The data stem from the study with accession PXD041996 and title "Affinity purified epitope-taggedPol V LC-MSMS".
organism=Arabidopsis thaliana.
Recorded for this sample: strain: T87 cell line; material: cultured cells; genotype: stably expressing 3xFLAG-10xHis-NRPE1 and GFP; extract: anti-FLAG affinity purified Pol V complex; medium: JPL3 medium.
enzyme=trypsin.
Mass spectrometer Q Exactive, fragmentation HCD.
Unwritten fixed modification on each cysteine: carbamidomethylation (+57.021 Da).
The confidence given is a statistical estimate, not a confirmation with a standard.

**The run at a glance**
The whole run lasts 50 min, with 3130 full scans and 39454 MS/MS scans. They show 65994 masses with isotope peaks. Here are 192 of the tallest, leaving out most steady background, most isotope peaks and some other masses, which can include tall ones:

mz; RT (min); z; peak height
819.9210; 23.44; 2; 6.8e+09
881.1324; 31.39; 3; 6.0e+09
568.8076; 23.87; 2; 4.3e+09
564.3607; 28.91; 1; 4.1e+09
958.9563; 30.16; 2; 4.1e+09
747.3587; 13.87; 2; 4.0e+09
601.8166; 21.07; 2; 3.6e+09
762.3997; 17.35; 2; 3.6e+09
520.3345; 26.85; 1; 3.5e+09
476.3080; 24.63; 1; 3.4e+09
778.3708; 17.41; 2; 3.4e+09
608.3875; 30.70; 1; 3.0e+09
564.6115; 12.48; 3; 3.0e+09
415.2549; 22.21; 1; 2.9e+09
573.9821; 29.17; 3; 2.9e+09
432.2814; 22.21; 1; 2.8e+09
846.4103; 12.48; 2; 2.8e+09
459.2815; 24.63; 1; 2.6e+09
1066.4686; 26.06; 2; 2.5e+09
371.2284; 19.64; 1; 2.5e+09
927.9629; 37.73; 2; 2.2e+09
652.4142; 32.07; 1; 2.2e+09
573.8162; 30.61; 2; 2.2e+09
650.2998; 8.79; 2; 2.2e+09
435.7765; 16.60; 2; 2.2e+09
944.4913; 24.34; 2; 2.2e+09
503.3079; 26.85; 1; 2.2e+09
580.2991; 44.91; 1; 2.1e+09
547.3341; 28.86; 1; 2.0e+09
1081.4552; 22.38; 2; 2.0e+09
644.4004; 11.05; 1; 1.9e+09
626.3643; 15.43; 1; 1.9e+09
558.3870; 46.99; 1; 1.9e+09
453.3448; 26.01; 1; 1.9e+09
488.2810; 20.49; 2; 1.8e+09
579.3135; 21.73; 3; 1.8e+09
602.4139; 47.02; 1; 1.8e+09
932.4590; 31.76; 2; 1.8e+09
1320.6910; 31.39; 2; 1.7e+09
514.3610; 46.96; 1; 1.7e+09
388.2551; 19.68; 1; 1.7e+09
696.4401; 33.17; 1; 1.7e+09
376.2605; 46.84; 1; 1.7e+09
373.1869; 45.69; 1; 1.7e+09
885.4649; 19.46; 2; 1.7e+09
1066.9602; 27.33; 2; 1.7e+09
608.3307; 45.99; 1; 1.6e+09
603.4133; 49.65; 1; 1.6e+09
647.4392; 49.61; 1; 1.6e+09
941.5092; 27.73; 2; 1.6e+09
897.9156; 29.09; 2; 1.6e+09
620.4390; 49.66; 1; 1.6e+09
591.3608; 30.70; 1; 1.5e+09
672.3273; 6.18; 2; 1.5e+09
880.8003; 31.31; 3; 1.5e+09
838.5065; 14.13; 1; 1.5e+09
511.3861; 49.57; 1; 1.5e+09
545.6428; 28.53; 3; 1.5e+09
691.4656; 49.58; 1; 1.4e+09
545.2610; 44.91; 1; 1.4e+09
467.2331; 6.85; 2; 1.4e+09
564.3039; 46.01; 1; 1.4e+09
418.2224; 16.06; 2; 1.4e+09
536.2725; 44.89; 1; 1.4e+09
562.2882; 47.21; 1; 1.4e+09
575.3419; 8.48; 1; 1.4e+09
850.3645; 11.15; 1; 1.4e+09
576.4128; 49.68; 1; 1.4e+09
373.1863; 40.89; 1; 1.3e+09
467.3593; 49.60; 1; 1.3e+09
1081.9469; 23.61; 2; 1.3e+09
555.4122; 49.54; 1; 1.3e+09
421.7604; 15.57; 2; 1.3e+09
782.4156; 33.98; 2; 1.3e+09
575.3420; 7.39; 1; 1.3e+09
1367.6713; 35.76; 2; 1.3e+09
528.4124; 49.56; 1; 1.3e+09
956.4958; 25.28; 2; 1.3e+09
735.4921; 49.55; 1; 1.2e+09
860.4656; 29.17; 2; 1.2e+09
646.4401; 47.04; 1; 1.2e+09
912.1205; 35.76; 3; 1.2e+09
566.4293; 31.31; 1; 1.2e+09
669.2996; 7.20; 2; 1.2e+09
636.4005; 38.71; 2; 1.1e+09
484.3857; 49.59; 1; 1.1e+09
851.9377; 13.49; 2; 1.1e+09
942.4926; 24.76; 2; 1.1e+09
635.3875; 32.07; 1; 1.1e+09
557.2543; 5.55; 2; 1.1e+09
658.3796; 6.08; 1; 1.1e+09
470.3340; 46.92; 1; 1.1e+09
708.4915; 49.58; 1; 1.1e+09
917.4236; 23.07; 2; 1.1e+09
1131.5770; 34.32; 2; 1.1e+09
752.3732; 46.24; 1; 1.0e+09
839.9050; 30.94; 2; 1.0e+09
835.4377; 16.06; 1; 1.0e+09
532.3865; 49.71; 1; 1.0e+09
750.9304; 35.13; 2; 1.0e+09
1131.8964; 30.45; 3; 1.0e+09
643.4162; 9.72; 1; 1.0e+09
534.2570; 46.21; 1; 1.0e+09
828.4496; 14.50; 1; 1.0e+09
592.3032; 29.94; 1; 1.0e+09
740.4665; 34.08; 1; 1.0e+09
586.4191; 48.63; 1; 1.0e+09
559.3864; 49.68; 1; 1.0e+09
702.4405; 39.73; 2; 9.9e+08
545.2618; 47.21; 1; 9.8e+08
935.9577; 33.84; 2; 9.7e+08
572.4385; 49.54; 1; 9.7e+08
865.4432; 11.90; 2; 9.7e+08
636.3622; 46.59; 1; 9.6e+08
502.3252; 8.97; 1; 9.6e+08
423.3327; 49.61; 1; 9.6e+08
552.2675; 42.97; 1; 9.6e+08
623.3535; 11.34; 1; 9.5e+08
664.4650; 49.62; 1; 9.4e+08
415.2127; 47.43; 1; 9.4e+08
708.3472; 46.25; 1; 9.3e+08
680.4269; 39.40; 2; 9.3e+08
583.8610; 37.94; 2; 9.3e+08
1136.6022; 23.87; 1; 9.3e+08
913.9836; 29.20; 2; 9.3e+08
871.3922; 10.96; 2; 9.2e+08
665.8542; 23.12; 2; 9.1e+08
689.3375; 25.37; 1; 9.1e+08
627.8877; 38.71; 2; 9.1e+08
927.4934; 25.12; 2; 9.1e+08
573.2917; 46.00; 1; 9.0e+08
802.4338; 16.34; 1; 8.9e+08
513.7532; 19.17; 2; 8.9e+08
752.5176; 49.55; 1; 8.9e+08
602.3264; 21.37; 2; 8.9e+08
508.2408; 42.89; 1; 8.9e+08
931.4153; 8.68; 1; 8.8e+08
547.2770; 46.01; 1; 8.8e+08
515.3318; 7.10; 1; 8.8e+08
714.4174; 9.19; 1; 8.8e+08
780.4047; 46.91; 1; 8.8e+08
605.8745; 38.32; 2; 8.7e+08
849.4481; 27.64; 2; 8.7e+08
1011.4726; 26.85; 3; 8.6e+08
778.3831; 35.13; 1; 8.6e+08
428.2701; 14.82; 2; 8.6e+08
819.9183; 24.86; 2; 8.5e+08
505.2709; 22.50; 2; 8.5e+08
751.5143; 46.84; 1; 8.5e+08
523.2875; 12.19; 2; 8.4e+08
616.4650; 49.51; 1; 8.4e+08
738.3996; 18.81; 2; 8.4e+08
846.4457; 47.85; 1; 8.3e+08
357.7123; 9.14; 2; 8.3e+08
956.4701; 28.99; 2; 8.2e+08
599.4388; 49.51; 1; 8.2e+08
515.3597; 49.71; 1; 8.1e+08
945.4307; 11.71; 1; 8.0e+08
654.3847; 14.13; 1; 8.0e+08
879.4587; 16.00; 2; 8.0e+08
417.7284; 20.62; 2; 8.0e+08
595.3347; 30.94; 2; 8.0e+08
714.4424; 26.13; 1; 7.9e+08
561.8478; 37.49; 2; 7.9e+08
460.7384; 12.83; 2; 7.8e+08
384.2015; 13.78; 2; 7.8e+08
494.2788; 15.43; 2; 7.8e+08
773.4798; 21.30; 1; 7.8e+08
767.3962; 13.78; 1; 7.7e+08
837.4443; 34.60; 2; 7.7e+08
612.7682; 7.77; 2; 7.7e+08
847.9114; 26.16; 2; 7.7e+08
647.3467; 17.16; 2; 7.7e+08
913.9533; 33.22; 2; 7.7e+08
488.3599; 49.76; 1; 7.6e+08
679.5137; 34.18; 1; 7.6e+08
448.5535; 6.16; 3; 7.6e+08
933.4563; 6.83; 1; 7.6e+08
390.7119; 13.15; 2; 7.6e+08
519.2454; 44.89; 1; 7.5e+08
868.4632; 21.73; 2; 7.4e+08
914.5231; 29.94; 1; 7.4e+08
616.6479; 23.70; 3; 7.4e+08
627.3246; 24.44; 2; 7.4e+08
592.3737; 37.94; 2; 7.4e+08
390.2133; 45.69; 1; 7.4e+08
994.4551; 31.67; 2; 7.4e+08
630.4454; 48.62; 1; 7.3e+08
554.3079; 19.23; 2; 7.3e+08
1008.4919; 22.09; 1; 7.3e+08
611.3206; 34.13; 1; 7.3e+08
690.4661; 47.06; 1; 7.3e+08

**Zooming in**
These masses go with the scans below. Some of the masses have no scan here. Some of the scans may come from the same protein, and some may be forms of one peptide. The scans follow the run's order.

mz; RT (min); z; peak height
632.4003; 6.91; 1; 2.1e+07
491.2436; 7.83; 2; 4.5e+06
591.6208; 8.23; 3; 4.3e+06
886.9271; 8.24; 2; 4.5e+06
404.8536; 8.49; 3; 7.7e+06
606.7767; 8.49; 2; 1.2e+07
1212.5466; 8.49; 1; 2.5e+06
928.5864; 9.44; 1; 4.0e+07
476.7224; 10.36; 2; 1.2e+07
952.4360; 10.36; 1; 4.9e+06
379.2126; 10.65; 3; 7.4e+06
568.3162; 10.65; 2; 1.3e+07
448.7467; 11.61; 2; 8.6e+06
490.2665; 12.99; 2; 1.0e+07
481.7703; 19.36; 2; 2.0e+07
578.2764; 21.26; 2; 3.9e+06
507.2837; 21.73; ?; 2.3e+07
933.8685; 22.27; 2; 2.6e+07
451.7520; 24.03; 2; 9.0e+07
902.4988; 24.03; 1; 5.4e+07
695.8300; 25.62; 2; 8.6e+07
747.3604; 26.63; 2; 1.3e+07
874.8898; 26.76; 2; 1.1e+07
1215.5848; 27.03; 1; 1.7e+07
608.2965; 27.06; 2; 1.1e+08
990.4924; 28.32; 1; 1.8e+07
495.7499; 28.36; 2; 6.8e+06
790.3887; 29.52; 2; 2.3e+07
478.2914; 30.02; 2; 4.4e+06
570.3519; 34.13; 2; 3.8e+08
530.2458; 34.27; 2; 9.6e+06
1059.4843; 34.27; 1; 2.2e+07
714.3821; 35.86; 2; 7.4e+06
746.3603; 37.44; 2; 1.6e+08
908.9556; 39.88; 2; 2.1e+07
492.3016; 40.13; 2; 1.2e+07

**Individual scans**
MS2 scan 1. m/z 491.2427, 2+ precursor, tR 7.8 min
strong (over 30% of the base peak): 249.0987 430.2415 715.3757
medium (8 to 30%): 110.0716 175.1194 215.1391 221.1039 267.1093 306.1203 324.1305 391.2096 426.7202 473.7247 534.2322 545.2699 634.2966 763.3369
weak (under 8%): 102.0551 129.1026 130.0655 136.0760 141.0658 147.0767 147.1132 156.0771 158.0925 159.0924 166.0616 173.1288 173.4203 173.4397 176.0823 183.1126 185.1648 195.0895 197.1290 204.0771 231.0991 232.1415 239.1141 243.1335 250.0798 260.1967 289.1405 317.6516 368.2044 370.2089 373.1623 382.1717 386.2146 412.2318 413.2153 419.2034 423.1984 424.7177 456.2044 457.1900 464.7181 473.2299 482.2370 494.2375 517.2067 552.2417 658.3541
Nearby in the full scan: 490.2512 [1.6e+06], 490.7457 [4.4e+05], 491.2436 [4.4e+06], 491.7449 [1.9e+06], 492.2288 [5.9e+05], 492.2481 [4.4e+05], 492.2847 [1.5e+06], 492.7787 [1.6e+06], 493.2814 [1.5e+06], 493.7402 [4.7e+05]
Interpretation: EHGIDPTGR, probability 99%
Protein: Tubulin beta-3 chain (TUBB3, Q9ASR0) (or a close relative)
Identified fragments: 430.24 y4 | 715.38 y7 | 249.10 b2-H2O | 267.11 b2 | 175.12 y1 | 110.07 imm. H | 306.12 b3-H2O | 426.72 y8++ | 545.27 y5 | 324.13 b3 | 534.23 b5-H2O | 658.35 y6 | 413.22 y4-NH3 | 482.24 parent-H2O++ | 423.20 HGID internal | 239.11 a2 | 158.09 y1-NH3 | 102.06 a1 | 195.09 HG internal | 412.23 y4-H2O | 232.14 y2 | 419.20 b4-H2O | 552.24 b5

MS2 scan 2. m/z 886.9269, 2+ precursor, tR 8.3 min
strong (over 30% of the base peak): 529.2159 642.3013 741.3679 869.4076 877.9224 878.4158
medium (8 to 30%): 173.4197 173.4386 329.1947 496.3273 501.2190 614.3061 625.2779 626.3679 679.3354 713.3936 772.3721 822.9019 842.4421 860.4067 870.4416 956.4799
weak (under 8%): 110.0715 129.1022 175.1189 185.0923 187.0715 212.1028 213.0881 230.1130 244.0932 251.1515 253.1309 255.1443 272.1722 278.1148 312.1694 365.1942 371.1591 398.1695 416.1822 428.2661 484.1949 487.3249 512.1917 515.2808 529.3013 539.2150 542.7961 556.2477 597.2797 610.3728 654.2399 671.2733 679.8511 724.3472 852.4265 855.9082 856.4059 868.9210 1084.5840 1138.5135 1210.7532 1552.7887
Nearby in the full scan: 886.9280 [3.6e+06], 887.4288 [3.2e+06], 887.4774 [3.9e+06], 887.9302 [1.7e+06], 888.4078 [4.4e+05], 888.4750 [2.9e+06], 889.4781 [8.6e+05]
Interpretation: QTGEGTDKNESPTVGPR, probability 99%
Protein: WD-40 repeat-containing protein MSI4 (MSI4, O22607)
Identified fragments: 878.42 parent-NH3++ | 877.92 parent-H2O++ | 713.39 y7 | 956.48 y9 | 626.37 y6 | 329.19 y3 | 772.37 y15++ | 842.44 y8 | 679.34 y13++ | 822.90 y16++ | 244.09 NE internal | 1084.58 y10 | 398.17 b4-H2O | 187.07 GE internal | 185.09 SP internal | 671.27 b7-H2O | 212.10 b2-H2O | 542.80 y10++ | 312.17 y3-NH3 | 230.11 b2 | 175.12 y1 | 529.30 y5 | 272.17 y2 | 255.14 y2-NH3 | 213.09 b2-NH3 | 416.18 b4 | 428.27 y4

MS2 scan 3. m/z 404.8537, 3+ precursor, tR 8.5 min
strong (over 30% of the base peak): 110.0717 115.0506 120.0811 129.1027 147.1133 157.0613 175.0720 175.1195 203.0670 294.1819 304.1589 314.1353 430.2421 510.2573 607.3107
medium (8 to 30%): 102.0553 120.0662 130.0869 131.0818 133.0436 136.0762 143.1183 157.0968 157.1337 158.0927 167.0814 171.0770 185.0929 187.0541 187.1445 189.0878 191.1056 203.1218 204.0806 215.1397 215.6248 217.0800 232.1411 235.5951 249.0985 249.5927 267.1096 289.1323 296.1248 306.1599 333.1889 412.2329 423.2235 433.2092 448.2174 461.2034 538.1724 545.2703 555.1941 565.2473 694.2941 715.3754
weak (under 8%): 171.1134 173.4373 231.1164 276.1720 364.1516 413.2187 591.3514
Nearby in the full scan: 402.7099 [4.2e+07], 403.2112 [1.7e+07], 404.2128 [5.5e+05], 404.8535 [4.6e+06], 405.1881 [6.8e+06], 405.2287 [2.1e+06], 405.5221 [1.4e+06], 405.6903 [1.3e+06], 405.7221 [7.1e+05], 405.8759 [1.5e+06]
Against scan 1, this peptide measures about 231.07 Da heavier. Shared peaks include that scan's y1, y2, y4, y5 and y7. Moved by the same mass: that scan's b3 to 555.19 (b5 here).
Interpretation: CAEHGIDPTGR, probability 99%
Protein: Tubulin beta-3 chain (TUBB3, Q9ASR0)
Identified fragments: 430.24 y4 | 175.12 y1 | 110.07 imm. H | 314.14 DPT internal | 296.12 DPT-H2O internal | 333.19 y3 | 545.27 y5 | 133.04 a1 | 158.09 y1-NH3 | 102.06 imm. E | 555.19 b5 | 249.59 b4++ | 204.08 a2 | 412.23 y4-H2O | 215.62 y4++ | 232.14 y2 | 715.38 y7 | 413.22 y4-NH3

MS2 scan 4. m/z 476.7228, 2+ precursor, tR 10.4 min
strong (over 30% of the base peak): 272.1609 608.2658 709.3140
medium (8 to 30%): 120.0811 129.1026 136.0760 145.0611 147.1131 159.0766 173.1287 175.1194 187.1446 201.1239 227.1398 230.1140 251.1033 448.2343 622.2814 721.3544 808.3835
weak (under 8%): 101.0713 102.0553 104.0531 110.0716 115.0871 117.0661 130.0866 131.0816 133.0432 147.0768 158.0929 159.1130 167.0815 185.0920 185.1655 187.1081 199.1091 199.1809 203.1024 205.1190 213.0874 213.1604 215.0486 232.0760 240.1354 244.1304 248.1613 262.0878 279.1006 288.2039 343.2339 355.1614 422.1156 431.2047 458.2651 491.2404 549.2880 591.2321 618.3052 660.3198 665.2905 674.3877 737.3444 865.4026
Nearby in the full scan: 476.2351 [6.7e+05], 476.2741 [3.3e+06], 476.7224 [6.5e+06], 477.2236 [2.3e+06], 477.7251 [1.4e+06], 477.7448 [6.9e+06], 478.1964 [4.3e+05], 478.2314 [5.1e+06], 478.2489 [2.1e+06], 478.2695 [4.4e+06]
Interpretation: SGVTCCLR, probability 99%
Protein: Tubulin beta-3 chain (TUBB3, Q9ASR0) (or a close relative)
Identified fragments: 709.31 y5 | 608.27 y4 | 175.12 y1 | 448.23 y3 | 145.06 b2 | 808.38 y6 | 244.13 b3 | 117.07 a2 | 431.20 y3-NH3 | 355.16 y5++ | 288.20 y2 | 133.04 imm. C(cam) | 865.40 y7 | 158.09 y1-NH3 | 422.12 TCC internal

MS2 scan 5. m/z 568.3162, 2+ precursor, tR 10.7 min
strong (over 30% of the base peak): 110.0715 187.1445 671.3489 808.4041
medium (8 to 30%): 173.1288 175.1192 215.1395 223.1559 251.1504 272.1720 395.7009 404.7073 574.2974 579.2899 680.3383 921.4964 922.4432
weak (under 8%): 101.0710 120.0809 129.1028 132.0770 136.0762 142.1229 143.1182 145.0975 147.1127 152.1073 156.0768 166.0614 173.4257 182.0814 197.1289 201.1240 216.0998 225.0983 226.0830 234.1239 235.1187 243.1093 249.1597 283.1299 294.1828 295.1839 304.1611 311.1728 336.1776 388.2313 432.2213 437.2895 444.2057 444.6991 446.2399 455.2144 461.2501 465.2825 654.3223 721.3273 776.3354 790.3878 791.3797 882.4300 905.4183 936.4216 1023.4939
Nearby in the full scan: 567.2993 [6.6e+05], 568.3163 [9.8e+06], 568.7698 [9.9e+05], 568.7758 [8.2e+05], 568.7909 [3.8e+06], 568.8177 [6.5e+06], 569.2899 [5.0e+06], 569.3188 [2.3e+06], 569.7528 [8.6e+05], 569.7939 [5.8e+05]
Interpretation: TIIHPGEVNR, probability 99%
Protein: WD-40 repeat-containing protein MSI4 (MSI4, O22607) (or a close relative)
Identified fragments: 671.35 y6 | 187.14 a2 | 110.07 imm. H | 808.40 y7 | 215.14 b2 | 175.12 y1 | 395.70 y7-H2O++ | 404.71 y7++ | 251.15 IH internal | 223.16 IH-CO internal | 574.30 y5 | 921.50 y8 | 465.28 b4 | 336.18 y6++ | 437.29 a4 | 654.32 y6-NH3 | 791.38 y7-NH3 | 388.23 y3 | 197.13 b2-H2O | 235.12 HP internal | 461.25 y8++

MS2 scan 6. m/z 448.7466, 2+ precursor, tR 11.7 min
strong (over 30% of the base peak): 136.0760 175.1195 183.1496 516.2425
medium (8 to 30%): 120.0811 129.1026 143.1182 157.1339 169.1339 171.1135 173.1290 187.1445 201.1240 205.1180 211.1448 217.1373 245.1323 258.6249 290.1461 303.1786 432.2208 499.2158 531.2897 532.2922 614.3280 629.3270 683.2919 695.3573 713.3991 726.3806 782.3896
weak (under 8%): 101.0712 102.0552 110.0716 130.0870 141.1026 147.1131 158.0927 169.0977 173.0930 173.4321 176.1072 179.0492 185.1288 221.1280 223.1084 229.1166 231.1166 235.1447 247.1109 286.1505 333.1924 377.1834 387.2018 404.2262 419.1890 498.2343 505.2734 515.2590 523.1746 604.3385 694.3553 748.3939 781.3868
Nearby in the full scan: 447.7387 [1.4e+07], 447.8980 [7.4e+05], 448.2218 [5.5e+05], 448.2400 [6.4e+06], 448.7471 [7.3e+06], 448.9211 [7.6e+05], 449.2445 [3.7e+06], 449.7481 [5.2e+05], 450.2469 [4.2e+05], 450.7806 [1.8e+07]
Interpretation: VAPLPEDR, probability 99%
Protein: Large ribosomal subunit protein uL1c (AN1_LOCUS10774, A0A654F199)
Identified fragments: 516.24 y4 | 175.12 y1 | 726.38 y6 | 143.12 a2 | 290.15 y2 | 629.33 y5 | 258.62 y4++ | 171.11 b2 | 499.22 y4-NH3 | 158.09 y1-NH3 | 419.19 y3 | 498.23 y4-H2O | 102.06 imm. E

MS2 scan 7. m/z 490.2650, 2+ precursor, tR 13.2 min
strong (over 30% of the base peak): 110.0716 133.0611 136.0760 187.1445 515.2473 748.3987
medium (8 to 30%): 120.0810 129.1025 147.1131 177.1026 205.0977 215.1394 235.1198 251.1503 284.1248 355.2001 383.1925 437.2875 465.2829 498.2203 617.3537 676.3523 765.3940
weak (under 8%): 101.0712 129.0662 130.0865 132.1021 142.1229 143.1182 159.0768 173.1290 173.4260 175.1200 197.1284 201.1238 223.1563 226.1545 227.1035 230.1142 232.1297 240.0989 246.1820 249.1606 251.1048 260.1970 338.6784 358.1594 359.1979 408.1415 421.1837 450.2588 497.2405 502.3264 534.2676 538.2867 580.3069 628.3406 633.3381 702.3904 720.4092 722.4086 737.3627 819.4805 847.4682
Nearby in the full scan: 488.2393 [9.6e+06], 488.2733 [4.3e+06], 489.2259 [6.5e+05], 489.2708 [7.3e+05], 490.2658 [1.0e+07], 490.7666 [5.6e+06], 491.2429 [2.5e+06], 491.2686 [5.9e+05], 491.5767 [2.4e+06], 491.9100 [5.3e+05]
Compared with scan 5, the neutral mass is about 156.10 Da lighter. Recurring here: scan 5's b2 and b4. Moved by the same mass: scan 5's y3 to 232.13 (y2 here), y6 to 515.25 (y5 here), y8 to 765.39 (y7 here).
Interpretation: TIIHPGEVN, probability 95%
Protein: WD-40 repeat-containing protein MSI4 (MSI4, O22607) (or a close relative)
Identified fragments: 187.14 a2 | 133.06 y1 | 515.25 y5 | 748.40 b7 | 110.07 imm. H | 465.28 b4 | 383.19 PGEV internal | 284.12 PGE internal | 215.14 b2 | 498.22 y5-NH3 | 765.39 y7 | 235.12 HP internal | 437.29 a4 | 251.15 IH internal | 847.47 b8 | 421.18 HPGE internal | 232.13 y2 | 720.41 a7 | 497.24 y5-H2O | 223.16 IH-CO internal | 197.13 b2-H2O

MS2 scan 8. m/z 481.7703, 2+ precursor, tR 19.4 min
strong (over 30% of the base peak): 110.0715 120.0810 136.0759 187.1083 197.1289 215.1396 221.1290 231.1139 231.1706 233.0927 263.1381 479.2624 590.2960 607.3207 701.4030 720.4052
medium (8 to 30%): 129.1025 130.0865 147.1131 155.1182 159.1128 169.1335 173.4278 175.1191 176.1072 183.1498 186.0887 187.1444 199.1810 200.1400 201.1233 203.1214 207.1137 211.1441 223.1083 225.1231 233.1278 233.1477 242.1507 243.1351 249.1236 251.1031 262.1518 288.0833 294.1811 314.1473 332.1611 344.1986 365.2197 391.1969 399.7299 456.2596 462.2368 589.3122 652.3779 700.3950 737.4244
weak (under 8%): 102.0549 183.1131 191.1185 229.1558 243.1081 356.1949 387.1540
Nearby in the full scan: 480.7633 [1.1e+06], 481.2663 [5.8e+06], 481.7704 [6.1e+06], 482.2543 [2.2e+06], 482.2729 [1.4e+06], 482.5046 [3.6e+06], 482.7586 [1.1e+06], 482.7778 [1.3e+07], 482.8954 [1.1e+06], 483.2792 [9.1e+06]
Interpretation: ELIQNAFK, probability 99%
Protein: Purple acid phosphatase (AT9943_LOCUS4074, A0A7G2E142)
Identified fragments: 215.14 a2 | 120.08 imm. F | 590.30 y5-NH3 | 607.32 y5 | 479.26 y4 | 720.41 y6 | 147.11 y1 | 129.10 y1-H2O | 130.09 y1-NH3 | 294.18 y2 | 365.22 y3 | 243.14 b2 | 225.12 b2-H2O | 462.24 y4-NH3 | 314.15 QNA internal | 102.05 a1 | 356.19 IQN internal

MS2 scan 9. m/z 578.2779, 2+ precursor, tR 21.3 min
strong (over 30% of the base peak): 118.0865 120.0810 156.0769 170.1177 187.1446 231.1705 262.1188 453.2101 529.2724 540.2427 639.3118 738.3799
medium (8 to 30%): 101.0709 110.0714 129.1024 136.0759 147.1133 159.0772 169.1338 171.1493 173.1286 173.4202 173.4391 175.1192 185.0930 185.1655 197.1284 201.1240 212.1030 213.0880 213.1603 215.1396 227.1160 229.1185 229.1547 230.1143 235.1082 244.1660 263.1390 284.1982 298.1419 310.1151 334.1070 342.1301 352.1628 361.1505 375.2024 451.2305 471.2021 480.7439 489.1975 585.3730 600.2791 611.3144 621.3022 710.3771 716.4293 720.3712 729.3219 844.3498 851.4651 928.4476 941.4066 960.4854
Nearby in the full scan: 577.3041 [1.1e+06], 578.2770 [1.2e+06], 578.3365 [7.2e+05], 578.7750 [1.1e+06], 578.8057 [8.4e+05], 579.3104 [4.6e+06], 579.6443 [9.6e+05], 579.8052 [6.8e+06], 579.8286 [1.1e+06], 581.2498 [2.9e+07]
Interpretation: none found

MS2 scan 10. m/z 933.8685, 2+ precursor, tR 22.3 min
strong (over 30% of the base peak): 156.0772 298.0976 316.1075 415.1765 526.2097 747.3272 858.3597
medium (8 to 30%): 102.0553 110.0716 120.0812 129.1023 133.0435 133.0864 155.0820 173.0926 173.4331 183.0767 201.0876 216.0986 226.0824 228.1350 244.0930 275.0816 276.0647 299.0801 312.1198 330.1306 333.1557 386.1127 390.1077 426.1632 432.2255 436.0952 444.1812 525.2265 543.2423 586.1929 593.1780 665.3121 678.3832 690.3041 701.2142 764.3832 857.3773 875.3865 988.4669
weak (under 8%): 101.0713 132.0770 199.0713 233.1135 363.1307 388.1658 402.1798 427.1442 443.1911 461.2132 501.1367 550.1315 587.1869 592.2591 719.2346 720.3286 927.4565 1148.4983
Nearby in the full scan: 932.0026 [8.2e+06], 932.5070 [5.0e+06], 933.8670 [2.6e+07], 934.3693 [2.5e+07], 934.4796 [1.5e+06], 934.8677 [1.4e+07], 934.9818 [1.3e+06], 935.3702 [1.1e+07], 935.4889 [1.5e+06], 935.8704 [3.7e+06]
Interpretation: EAENCDCLQGFQVCH, probability 99%
Protein: Tubulin beta-3 chain (TUBB3, Q9ASR0) (or a close relative)
Identified fragments: 316.11 y2 | 747.33 y6 | 156.08 y1 | 858.36 y7-NH3 | 415.18 y3 | 526.21 y4-NH3 | 298.10 y2-H2O | 543.24 y4 | 586.19 b5-H2O | 173.09 a2 | 201.09 b2 | 333.16 QGF internal | 183.08 b2-H2O | 110.07 imm. H | 690.30 y5 | 226.08 EN-H2O internal | 426.16 b4-H2O | 102.06 a1 | 988.47 y8 | 525.23 y4-H2O | 244.09 EN internal | 312.12 b3-H2O | 390.11 NCD internal | 875.39 y7 | 133.04 imm. C(cam) | 436.10 CDC internal | 275.08 NC internal | 276.06 CD internal | 432.23 GFQV internal | 701.21 b6-H2O | 216.10 EN-CO internal | 228.14 QV internal | 330.13 b3 | 120.08 imm. F | 1148.50 y9 | 388.17 QVC internal | 461.21 QGFQ internal | 101.07 imm. Q | 427.14 b4-NH3 | 719.23 b6 | 402.18 CLQ internal

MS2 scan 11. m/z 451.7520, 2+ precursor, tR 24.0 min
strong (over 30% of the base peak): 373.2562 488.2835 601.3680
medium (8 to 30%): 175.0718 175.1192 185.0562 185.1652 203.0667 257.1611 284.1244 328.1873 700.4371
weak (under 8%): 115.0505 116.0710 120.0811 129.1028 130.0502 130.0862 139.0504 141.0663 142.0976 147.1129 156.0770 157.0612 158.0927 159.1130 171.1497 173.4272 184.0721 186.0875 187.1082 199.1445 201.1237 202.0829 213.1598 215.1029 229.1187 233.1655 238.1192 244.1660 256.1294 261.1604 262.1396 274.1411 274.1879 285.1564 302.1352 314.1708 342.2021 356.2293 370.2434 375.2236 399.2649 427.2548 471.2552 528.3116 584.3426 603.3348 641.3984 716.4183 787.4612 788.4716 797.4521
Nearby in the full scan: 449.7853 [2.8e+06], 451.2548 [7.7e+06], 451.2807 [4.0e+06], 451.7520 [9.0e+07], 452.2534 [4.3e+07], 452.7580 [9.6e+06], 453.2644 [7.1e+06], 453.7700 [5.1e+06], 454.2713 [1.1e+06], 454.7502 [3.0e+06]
Interpretation: DSVLDVVR, probability 99%
Protein: Tubulin beta-3 chain (TUBB3, Q9ASR0) (or a close relative)
Identified fragments: 601.37 y5 | 488.28 y4 | 373.26 y3 | 175.12 y1 | 175.07 a2 | 700.44 y6 | 284.12 b3-H2O | 203.07 b2 | 328.19 VLD internal | 257.16 y2-NH3 | 185.17 VL-CO internal | 185.06 b2-H2O | 159.11 SV-CO internal | 158.09 y1-NH3 | 274.19 y2 | 229.12 LD internal | 471.26 y4-NH3 | 302.14 b3 | 187.11 SV internal | 215.10 DV internal | 427.25 VLDV internal | 356.23 y3-NH3 | 584.34 y5-NH3 | 199.14 VV internal | 201.12 LD-CO internal | 213.16 VL internal | 171.15 VV-CO internal | 314.17 DVV internal | 274.14 a3 | 787.46 y7

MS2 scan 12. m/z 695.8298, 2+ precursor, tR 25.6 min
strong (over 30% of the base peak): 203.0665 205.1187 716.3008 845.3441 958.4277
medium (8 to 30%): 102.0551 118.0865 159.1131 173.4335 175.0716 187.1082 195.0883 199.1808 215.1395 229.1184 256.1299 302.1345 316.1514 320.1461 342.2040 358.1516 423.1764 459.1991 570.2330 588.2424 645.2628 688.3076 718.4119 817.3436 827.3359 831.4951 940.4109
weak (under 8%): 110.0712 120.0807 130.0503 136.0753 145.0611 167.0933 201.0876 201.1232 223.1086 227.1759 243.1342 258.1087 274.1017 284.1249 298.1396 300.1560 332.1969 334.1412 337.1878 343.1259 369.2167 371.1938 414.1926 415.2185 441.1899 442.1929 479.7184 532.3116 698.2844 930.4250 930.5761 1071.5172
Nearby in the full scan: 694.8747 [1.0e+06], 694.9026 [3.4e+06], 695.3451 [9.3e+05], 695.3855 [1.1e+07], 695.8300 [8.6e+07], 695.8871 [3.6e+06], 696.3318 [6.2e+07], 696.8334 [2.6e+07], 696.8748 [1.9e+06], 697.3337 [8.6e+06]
Interpretation: GHYTEGAELIDSV, probability 99%
Protein: Tubulin beta-3 chain (TUBB3, Q9ASR0) (or a close relative)
Identified fragments: 845.34 b8 | 205.12 y2 | 958.43 b9 | 716.30 b7 | 203.07 DS internal | 195.09 b2 | 358.15 b3 | 175.07 DS-CO internal | 302.13 y3-H2O | 118.09 y1 | 588.24 b5 | 187.11 y2-H2O | 827.34 b8-H2O | 229.12 ID internal | 645.26 b6 | 459.20 b4 | 570.23 b5-H2O | 102.06 imm. E | 342.20 LID internal | 199.18 LI-CO internal | 940.41 b9-H2O | 320.15 y3 | 817.34 a8 | 423.18 b8++ | 688.31 a7 | 215.14 EL-CO internal | 316.15 IDS internal | 698.28 b7-H2O | 243.13 EL internal | 136.08 imm. Y | 201.12 ID-CO internal | 227.18 LI internal | 298.14 IDS-H2O internal | 167.09 a2 | 441.19 b4-H2O | 415.22 y4-H2O | 1071.52 b10 | 258.11 EGA internal | 201.09 AE internal | 371.19 GAEL internal | 479.72 b9++ | 110.07 imm. H

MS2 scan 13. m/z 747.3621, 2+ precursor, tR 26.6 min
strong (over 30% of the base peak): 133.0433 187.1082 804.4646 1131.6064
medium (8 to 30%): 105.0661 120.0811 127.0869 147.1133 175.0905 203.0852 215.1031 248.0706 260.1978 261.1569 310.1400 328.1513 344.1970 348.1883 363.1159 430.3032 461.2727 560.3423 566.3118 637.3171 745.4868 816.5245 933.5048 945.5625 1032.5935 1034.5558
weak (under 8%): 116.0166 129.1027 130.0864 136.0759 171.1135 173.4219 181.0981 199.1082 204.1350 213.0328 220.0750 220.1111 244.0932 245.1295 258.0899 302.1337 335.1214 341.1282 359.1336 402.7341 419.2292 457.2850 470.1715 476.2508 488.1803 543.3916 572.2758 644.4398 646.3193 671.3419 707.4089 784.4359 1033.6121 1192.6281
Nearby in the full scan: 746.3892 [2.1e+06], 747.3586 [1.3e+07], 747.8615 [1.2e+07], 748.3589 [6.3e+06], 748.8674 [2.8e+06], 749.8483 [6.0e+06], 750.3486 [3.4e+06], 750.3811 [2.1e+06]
Interpretation: AMCPTEPFVLSGGK, probability 99%
Protein: WD-40 repeat-containing protein MSI4 (MSI4, O22607) (or a close relative)
Identified fragments: 133.04 imm. C(cam) | 804.46 y8 | 187.11 y2-NH3 | 1131.61 y11 | 175.09 a2 | 461.27 y5 | 348.19 y4 | 363.12 b3 | 203.09 b2 | 344.20 PFV internal | 1034.56 y10 | 933.50 y9 | 147.11 y1 | 560.34 y6 | 310.14 PTE-H2O internal | 566.31 y11++ | 328.15 PTE internal | 637.32 y12-H2O++ | 261.16 y3 | 120.08 imm. F | 646.32 y12++ | 129.10 y1-H2O | 245.13 PF internal | 671.34 PTEPFV internal | 402.73 y8++ | 171.11 PT-CO internal | 258.09 CP internal | 488.18 CPTE internal | 181.10 PT-H2O internal | 457.29 PFVL internal | 572.28 PTEPF internal | 707.41 y7 | 199.11 PT internal | 335.12 a3 | 130.09 y1-NH3 | 204.14 y2

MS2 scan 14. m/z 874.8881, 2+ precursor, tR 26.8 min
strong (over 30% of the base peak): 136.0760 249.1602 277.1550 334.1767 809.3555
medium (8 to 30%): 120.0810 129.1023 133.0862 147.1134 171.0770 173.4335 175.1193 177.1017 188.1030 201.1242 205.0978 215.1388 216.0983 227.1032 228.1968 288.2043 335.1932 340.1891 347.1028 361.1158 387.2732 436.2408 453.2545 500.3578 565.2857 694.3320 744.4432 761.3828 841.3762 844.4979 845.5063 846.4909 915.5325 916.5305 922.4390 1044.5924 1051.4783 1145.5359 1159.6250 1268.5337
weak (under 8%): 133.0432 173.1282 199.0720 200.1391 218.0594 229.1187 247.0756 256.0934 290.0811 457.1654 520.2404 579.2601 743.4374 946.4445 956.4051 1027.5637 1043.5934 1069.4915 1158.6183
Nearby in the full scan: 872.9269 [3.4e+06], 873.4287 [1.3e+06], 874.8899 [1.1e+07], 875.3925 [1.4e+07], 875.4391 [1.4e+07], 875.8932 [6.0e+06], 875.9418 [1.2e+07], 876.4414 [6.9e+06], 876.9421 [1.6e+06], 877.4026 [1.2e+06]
Interpretation: YLGFGCEIDEETSTK, probability 99%
Protein: Multiple organellar RNA editing factor 2, chloroplastic (MORF2, O22793)
Identified fragments: 249.16 a2 | 136.08 imm. Y | 809.36 y7 | 277.16 b2 | 334.18 b3 | 436.24 y4 | 120.08 imm. F | 922.44 y8 | 177.10 GF-CO internal | 201.12 ID-CO internal | 565.29 y5 | 1051.48 y9 | 694.33 y6 | 335.19 y3 | 1268.53 y11 | 129.10 y1-H2O | 347.10 GCE internal | 147.11 y1 | 205.10 GF internal | 229.12 ID internal | 218.06 GC internal | 133.04 imm. C(cam) | 290.08 CE internal

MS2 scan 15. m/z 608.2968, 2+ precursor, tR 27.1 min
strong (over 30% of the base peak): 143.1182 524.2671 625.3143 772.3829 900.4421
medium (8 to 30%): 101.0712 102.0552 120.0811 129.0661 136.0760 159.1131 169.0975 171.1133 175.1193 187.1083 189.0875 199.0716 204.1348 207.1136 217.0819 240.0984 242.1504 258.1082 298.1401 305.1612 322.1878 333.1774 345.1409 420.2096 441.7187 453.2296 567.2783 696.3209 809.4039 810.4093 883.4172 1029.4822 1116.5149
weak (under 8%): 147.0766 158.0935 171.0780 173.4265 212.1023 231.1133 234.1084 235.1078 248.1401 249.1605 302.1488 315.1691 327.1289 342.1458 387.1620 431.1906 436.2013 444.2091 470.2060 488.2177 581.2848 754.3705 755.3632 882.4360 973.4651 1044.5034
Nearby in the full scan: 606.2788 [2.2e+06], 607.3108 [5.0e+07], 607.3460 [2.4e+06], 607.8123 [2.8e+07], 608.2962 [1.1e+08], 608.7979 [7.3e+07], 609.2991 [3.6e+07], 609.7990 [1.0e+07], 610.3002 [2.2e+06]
Interpretation: VSEQFTAMFR, probability 99%
Protein: Tubulin beta-3 chain (TUBB3, Q9ASR0) (or a close relative)
Identified fragments: 772.38 y6 | 625.31 y5 | 900.44 y7 | 524.27 y4 | 453.23 y3 | 159.11 a2 | 240.10 EQ-H2O internal | 175.12 y1 | 217.08 SE internal | 298.14 b3-H2O | 883.42 y7-NH3 | 187.11 b2 | 322.19 y2 | 169.10 b2-H2O | 102.06 imm. E | 1116.51 y9 | 345.14 SEQ internal | 441.72 y7-H2O++ | 1029.48 y8 | 189.09 SE-CO internal | 120.08 imm. F | 305.16 y2-NH3 | 101.07 imm. Q | 199.07 SE-H2O internal | 258.11 EQ internal | 436.20 y3-NH3 | 327.13 SEQ-H2O internal | 882.44 y7-H2O | 444.21 b4 | 754.37 y6-H2O | 158.09 y1-NH3 | 755.36 y6-NH3

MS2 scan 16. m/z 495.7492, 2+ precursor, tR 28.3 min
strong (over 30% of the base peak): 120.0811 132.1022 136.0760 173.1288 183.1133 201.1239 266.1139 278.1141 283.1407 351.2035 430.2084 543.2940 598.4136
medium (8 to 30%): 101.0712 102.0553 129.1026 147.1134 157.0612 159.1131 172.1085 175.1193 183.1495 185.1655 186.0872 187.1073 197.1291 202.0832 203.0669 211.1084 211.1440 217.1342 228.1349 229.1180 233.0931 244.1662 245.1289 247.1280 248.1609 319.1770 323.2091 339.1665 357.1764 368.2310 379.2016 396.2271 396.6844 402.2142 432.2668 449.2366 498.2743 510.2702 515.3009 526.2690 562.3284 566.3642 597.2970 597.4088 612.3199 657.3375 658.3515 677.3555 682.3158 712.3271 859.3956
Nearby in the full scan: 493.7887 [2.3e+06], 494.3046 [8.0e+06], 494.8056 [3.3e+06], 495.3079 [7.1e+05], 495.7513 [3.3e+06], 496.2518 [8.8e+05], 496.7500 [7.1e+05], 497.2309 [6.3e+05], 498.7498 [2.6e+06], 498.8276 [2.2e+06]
Interpretation: FPGQLNSDL, probability 99%
Protein: Tubulin beta-3 chain (TUBB3, Q9ASR0) (or a close relative)
Identified fragments: 120.08 imm. F | 132.10 y1 | 283.14 PGQ internal | 430.21 b4 | 543.29 b5 | 396.23 PGQL internal | 515.30 a5 | 217.13 a2 | 101.07 imm. Q | 859.40 b8 | 247.13 y2 | 245.13 b2 | 526.27 b5-NH3 | 229.12 y2-H2O | 657.34 b6 | 402.21 a4 | 510.27 PGQLN internal | 597.30 PGQLNS internal

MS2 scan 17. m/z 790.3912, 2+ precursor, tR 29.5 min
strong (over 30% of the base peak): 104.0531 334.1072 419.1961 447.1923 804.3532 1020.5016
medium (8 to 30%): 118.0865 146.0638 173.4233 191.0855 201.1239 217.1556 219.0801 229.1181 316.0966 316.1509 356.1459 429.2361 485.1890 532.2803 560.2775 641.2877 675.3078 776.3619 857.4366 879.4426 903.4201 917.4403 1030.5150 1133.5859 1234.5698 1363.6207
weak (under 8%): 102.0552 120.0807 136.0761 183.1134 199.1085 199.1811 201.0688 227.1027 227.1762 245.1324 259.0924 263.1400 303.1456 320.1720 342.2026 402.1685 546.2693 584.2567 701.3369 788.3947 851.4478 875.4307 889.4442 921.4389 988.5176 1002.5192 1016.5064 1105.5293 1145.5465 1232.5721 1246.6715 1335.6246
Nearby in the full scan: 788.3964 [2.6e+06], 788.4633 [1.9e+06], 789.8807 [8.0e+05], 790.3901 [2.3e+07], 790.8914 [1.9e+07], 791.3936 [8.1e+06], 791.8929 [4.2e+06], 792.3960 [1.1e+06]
Interpretation: MSDLIYRPEEEVV, probability 99%
Protein: WD-40 repeat-containing protein MSI4 (MSI4, O22607)
Identified fragments: 334.11 b3 | 1020.50 y8 | 447.19 b4 | 104.05 imm. M | 419.20 a4 | 316.10 b3-H2O | 316.15 SDL internal | 191.09 a2 | 1133.59 y9 | 879.44 b7 | 857.44 y7 | 217.16 y2 | 219.08 b2 | 485.19 PEEE internal | 201.12 DL-CO internal | 1363.62 b11 | 118.09 y1 | 532.28 a5 | 429.24 SDLI internal | 560.28 b5 | 356.15 PEE internal | 229.12 DL internal | 1234.57 b10 | 136.08 imm. Y | 584.26 PEEEV internal | 227.10 PE internal | 320.17 YR internal | 201.07 b2-H2O | 102.06 imm. E | 701.34 y6 | 1335.62 a11 | 259.09 EE internal | 227.18 LI internal | 1105.53 b9 | 199.18 LI-CO internal | 851.45 a7 | 546.27 YRPE internal | 1246.67 y10 | 199.11 PE-CO internal | 342.20 DLI internal

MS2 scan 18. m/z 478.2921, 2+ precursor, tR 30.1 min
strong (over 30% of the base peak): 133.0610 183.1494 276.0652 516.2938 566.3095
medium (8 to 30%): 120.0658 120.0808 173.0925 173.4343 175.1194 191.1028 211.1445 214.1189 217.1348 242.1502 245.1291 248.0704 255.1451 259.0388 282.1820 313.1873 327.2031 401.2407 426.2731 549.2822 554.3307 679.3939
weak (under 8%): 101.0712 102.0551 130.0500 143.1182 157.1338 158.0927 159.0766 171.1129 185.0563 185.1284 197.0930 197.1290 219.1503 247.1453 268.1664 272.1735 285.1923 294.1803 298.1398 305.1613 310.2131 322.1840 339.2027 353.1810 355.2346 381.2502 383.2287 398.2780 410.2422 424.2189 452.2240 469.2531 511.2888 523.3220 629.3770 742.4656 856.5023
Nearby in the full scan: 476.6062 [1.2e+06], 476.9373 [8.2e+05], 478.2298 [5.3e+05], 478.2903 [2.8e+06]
Interpretation: VNLIPFPR, probability 99%
Protein: Tubulin beta-3 chain (TUBB3, Q9ASR0) (or a close relative)
Identified fragments: 516.29 y4 | 214.12 b2 | 175.12 y1 | 120.08 imm. F | 255.15 y2-NH3 | 327.20 b3 | 742.47 y6 | 629.38 y5 | 272.17 y2 | 197.09 b2-NH3 | 856.50 y7 | 158.09 y1-NH3

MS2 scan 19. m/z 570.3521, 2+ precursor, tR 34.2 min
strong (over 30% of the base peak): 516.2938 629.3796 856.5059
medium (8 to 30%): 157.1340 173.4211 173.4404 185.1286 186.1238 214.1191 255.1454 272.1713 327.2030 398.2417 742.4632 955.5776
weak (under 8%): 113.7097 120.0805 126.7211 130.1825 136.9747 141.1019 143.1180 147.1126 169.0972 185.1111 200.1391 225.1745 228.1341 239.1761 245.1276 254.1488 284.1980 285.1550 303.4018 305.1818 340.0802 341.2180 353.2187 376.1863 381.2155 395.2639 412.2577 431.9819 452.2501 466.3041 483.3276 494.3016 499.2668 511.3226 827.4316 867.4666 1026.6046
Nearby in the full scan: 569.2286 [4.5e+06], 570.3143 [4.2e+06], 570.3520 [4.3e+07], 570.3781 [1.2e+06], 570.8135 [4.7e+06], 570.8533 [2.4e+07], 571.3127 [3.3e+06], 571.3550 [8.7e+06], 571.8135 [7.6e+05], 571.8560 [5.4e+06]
Relative to scan 18, this peptide measures about 184.12 Da heavier. Shared peaks include that scan's y2, y4, y5, y6 and y7. Shifted by that mass: that scan's b2 to 398.24 (b4 here), b3 to 511.32 (b5 here).
Interpretation: LAVNLIPFPR, probability 99%
Protein: Tubulin beta-3 chain (TUBB3, Q9ASR0) (or a close relative)
Identified fragments: 516.29 y4 | 856.51 y7 | 629.38 y5 | 185.13 b2 | 214.12 VN internal | 186.12 VN-CO internal | 742.46 y6 | 157.13 a2 | 255.15 y2-NH3 | 327.20 VNL internal | 272.17 y2 | 955.58 y8 | 398.24 b4 | 228.13 NL internal | 499.27 y4-NH3 | 341.22 NLI internal | 511.32 b5 | 285.16 AVN internal | 200.14 NL-CO internal | 494.30 b5-NH3 | 381.22 b4-NH3 | 284.20 b3 | 483.33 a5 | 120.08 imm. F | 1026.60 y9 | 245.13 PF internal

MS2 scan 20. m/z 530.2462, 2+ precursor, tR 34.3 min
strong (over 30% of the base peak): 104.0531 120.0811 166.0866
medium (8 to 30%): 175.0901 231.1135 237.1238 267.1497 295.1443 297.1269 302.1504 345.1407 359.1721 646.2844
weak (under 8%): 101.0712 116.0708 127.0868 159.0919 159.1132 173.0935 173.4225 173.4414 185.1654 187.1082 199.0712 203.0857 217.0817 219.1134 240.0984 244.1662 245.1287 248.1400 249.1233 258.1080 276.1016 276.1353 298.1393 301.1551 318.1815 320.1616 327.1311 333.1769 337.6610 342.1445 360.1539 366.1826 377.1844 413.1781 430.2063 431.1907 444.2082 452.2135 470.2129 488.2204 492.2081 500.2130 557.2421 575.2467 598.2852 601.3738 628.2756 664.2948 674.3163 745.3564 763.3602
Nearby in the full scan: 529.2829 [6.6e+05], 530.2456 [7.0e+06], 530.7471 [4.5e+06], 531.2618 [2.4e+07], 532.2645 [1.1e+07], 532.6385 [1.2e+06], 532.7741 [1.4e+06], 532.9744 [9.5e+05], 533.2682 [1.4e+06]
Against scan 15, the neutral mass is about 156.10 Da lighter. Recurring here: that scan's b2 and b4. Moved by the same mass: that scan's y2 to 166.09 (y1 here), y3 to 297.13 (y2 here).
Interpretation: VSEQFTAMF, probability 95%
Protein: Tubulin beta-3 chain (TUBB3, Q9ASR0) (or a close relative)
Identified fragments: 120.08 imm. F | 166.09 y1 | 104.05 imm. M | 297.13 y2 | 345.14 SEQ internal | 302.15 FTA-H2O internal | 231.11 FT-H2O internal | 359.17 QFT-H2O internal | 175.09 AM-CO internal | 217.08 SE internal | 258.11 EQ internal | 240.10 EQ-H2O internal | 249.12 FT internal | 492.21 SEQF internal | 203.09 AM internal | 745.36 b7-H2O | 187.11 b2 | 276.14 QF internal | 298.14 b3-H2O | 327.13 SEQ-H2O internal | 101.07 imm. Q | 444.21 b4 | 173.09 TA internal | 320.16 FTA internal | 674.32 b6-H2O | 159.11 a2 | 763.36 b7 | 199.07 SE-H2O internal | 248.14 QF-CO internal | 377.18 QFT internal

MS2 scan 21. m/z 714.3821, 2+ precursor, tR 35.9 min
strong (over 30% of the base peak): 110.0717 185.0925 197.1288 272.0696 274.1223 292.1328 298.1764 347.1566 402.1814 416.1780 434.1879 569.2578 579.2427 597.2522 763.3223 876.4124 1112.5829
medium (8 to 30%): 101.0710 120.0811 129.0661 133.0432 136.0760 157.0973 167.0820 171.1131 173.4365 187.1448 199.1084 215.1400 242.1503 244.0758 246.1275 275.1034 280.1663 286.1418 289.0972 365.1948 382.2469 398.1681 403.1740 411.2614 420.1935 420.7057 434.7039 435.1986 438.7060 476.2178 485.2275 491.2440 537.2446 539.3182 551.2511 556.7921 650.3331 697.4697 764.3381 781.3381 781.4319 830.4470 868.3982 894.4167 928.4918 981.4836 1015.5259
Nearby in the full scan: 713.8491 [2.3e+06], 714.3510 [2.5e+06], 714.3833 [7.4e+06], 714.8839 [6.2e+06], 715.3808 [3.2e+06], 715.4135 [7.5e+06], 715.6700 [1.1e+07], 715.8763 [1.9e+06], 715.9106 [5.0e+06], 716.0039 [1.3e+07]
Interpretation: LTTPSFGDLNHLI, probability 99%
Protein: Tubulin beta-3 chain (TUBB3, Q9ASR0) (or a close relative)
Identified fragments: 292.13 SFG internal | 197.13 b2-H2O | 298.18 b3-H2O | 110.07 imm. H | 1112.58 y10 | 274.12 SFG-H2O internal | 556.79 y10++ | 215.14 b2 | 1015.53 y9 | 187.14 a2 | 928.49 y8 | 382.25 y3 | 120.08 imm. F | 286.14 TPS internal | 365.19 LNH internal | 781.43 y7

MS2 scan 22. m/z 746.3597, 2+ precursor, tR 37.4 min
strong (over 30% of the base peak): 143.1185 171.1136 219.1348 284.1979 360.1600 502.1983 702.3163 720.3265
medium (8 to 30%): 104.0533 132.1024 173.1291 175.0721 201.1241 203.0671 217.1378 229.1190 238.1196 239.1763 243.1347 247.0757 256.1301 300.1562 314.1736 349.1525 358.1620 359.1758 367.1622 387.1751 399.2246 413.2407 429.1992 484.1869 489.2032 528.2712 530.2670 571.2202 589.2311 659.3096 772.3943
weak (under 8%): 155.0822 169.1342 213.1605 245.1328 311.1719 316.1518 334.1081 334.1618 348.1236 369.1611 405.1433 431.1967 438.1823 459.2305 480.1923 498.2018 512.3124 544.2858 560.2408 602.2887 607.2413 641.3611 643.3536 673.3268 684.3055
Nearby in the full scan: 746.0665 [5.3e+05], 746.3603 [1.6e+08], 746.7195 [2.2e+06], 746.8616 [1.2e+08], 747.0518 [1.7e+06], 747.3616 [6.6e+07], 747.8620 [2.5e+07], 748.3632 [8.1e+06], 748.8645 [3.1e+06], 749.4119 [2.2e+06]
Interpretation: AVLMDLEPGTMDSL, probability 50%; AVLMDLEPGTMDSI, probability 50%
The sequence fits with Ile and with Leu.
Protein: Tubulin beta-3 chain (TUBB3, Q9ASR0) (or a close relative)
Identified fragments, assuming the first: 720.33 y7 | 502.20 PGTMD internal | 284.20 b3 | 360.16 LMD internal | 219.13 y2 | 171.11 b2 | 143.12 a2 | 702.32 y7-H2O | 256.13 PGT internal | 132.10 y1 | 589.23 PGTMDS internal | 530.27 b5 | 201.12 y2-H2O | 104.05 imm. M | 238.12 PGT-H2O internal | 358.16 DLE internal | 489.20 MDLE internal | 772.39 b7 | 316.15 y3-H2O | 348.12 TMD internal | 643.35 b6 | 334.11 MDS internal | 405.14 GTMD internal | 334.16 y3 | 459.23 VLMD internal

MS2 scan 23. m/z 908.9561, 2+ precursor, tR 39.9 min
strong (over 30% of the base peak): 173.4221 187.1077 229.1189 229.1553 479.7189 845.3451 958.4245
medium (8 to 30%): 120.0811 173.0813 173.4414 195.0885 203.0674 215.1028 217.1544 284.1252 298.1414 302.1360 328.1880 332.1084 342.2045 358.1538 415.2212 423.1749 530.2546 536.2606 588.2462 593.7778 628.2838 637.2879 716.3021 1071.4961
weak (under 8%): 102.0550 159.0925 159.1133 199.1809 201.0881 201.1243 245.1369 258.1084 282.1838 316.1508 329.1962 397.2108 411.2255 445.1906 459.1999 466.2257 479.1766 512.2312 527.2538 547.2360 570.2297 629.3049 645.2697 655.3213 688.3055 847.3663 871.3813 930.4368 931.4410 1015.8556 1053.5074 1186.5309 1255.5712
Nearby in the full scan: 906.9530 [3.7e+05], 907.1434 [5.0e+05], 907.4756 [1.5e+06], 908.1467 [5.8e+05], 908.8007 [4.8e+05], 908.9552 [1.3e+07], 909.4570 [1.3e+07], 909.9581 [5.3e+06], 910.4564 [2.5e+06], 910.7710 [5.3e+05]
Relative to scan 12, this peptide measures about 426.25 Da heavier. Recurring here: scan 12's b5, b6, b7, b8, b8++, b9, b9++ and b10.
Interpretation: GHYTEGAELIDSVLDVV, probability 99%
Protein: Tubulin beta-3 chain (TUBB3, Q9ASR0) (or a close relative)
Identified fragments: 958.42 b9 | 845.35 b8 | 187.11 SV internal | 479.72 b9++ | 229.12 ID internal | 284.13 DSV-H2O internal | 536.26 b10++ | 716.30 b7 | 217.15 y2 | 1071.50 b10 | 195.09 b2 | 328.19 VLD internal | 298.14 IDS-H2O internal | 637.29 b12++ | 215.10 DV internal | 415.22 IDSV internal | 302.14 DSV internal | 628.28 b12-H2O++ | 203.07 DS internal | 588.25 b5 | 358.15 b3 | 423.17 b8++ | 342.20 LID internal | 593.78 b11++ | 159.11 SV-CO internal | 459.20 b4 | 688.31 a7 | 1255.57 b12-H2O | 316.15 IDS internal | 1186.53 b11 | 570.23 b5-H2O | 258.11 EGA internal | 1053.51 b10-H2O | 102.06 imm. E | 931.44 a9 isotope | 930.44 a9 | 201.12 ID-CO internal | 645.27 b6 | 201.09 AE internal | 527.25 b10-H2O++

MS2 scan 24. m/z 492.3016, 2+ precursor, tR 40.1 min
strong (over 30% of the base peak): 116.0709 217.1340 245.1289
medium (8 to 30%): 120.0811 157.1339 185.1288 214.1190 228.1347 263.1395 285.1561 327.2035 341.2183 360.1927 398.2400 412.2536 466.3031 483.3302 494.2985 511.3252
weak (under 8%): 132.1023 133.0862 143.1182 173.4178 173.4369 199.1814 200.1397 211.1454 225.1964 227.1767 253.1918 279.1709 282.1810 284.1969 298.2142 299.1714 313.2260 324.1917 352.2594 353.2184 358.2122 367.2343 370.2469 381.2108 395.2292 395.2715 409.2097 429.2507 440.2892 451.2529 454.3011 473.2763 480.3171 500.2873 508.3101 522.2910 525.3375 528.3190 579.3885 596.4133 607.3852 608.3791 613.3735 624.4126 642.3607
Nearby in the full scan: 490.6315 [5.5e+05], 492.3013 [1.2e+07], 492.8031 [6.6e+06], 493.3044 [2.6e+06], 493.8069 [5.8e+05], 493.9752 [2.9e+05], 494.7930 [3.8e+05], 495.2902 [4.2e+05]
Relative to scan 19, this peptide measures about 156.10 Da lighter. Recurring here: scan 19's b2, b3, b4 and b5. Shifted by that mass: scan 19's y2 to 116.07 (y1 here), y4 to 360.19 (y3 here), y5 to 473.28 (y4 here).
Interpretation: LAVNLIPFP, probability 99%
Protein: Tubulin beta-3 chain (TUBB3, Q9ASR0) (or a close relative)
Identified fragments: 116.07 y1 | 245.13 y2-H2O | 511.33 b5 | 398.24 b4 | 120.08 imm. F | 341.22 NLI internal | 185.13 b2 | 285.16 AVN internal | 327.20 VNL internal | 157.13 a2 | 214.12 VN internal | 494.30 b5-NH3 | 360.19 y3 | 263.14 y2 | 228.13 NL internal | 483.33 a5 | 200.14 NL-CO internal | 624.41 b6 | 358.21 IPF internal | 370.25 a4 | 607.39 b6-NH3 | 227.18 LI internal | 440.29 VNLI internal | 284.20 b3 | 211.15 IP internal | 596.41 a6 | 199.18 LI-CO internal | 473.28 y4 | 381.21 b4-NH3

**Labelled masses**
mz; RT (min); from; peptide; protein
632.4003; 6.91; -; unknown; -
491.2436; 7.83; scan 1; EHGIDPTGR; TUBB3 (or a close relative)
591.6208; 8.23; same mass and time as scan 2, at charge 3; QTGEGTDKNESPTVGPR; MSI4
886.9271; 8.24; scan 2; QTGEGTDKNESPTVGPR; MSI4
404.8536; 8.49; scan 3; CAEHGIDPTGR; TUBB3
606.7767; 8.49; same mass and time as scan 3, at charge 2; CAEHGIDPTGR; TUBB3
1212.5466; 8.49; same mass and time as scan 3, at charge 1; CAEHGIDPTGR; TUBB3
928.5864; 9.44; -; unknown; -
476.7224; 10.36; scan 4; SGVTCCLR; TUBB3 (or a close relative)
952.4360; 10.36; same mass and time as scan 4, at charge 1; SGVTCCLR; TUBB3 (or a close relative)
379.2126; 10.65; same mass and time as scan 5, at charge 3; TIIHPGEVNR; MSI4 (or a close relative)
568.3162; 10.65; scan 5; TIIHPGEVNR; MSI4 (or a close relative)
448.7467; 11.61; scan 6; VAPLPEDR; Large ribosomal subunit protein uL1c (A0A654F199)
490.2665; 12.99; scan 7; TIIHPGEVN; MSI4 (or a close relative)
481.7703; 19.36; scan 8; ELIQNAFK; Purple acid phosphatase (A0A7G2E142)
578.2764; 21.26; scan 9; unknown; -
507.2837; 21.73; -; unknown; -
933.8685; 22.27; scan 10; EAENCDCLQGFQVCH; TUBB3 (or a close relative)
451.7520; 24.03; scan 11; DSVLDVVR; TUBB3 (or a close relative)
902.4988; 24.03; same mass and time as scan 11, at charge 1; DSVLDVVR; TUBB3 (or a close relative)
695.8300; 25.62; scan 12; GHYTEGAELIDSV; TUBB3 (or a close relative)
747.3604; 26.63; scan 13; AMCPTEPFVLSGGK; MSI4 (or a close relative)
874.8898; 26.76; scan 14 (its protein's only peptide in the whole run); YLGFGCEIDEETSTK; MORF2 (rests on one peptide)
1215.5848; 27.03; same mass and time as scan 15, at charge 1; VSEQFTAMFR; TUBB3 (or a close relative)
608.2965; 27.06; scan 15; VSEQFTAMFR; TUBB3 (or a close relative)
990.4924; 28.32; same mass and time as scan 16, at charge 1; FPGQLNSDL; TUBB3 (or a close relative)
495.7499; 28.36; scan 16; FPGQLNSDL; TUBB3 (or a close relative)
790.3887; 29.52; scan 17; MSDLIYRPEEEVV; MSI4
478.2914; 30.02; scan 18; VNLIPFPR; TUBB3 (or a close relative)
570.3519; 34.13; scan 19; LAVNLIPFPR; TUBB3 (or a close relative)
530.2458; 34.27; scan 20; VSEQFTAMF; TUBB3 (or a close relative)
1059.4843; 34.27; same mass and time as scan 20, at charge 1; VSEQFTAMF; TUBB3 (or a close relative)
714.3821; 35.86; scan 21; LTTPSFGDLNHLI; TUBB3 (or a close relative)
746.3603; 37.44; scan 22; AVLMDLEPGTMDSL (I or L uncertain); TUBB3 (or a close relative)
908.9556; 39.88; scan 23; GHYTEGAELIDSVLDVV; TUBB3 (or a close relative)
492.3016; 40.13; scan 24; LAVNLIPFP; TUBB3 (or a close relative)

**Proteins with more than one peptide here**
- Scans 1, 3, 4, 10, 11, 12, 15, 16, 18, 19, 20, 21, 22, 23 and 24: 15 peptides of Tubulin beta-3 chain (TUBB3, Q9ASR0). These scans cover residues 25-35, 63-76, 104-121, 123-137, 217-229, 234-250, 253-262 and 381-390 of its 450 residues. 14 of the peptides could also come from a close relative.
- Scans 2, 5, 7, 13 and 17: 5 peptides of WD-40 repeat-containing protein MSI4 (MSI4, O22607). These scans cover residues 160-169, 227-240, 269-285 and 478-490 of its 507 residues. 3 of the peptides could also come from a close relative.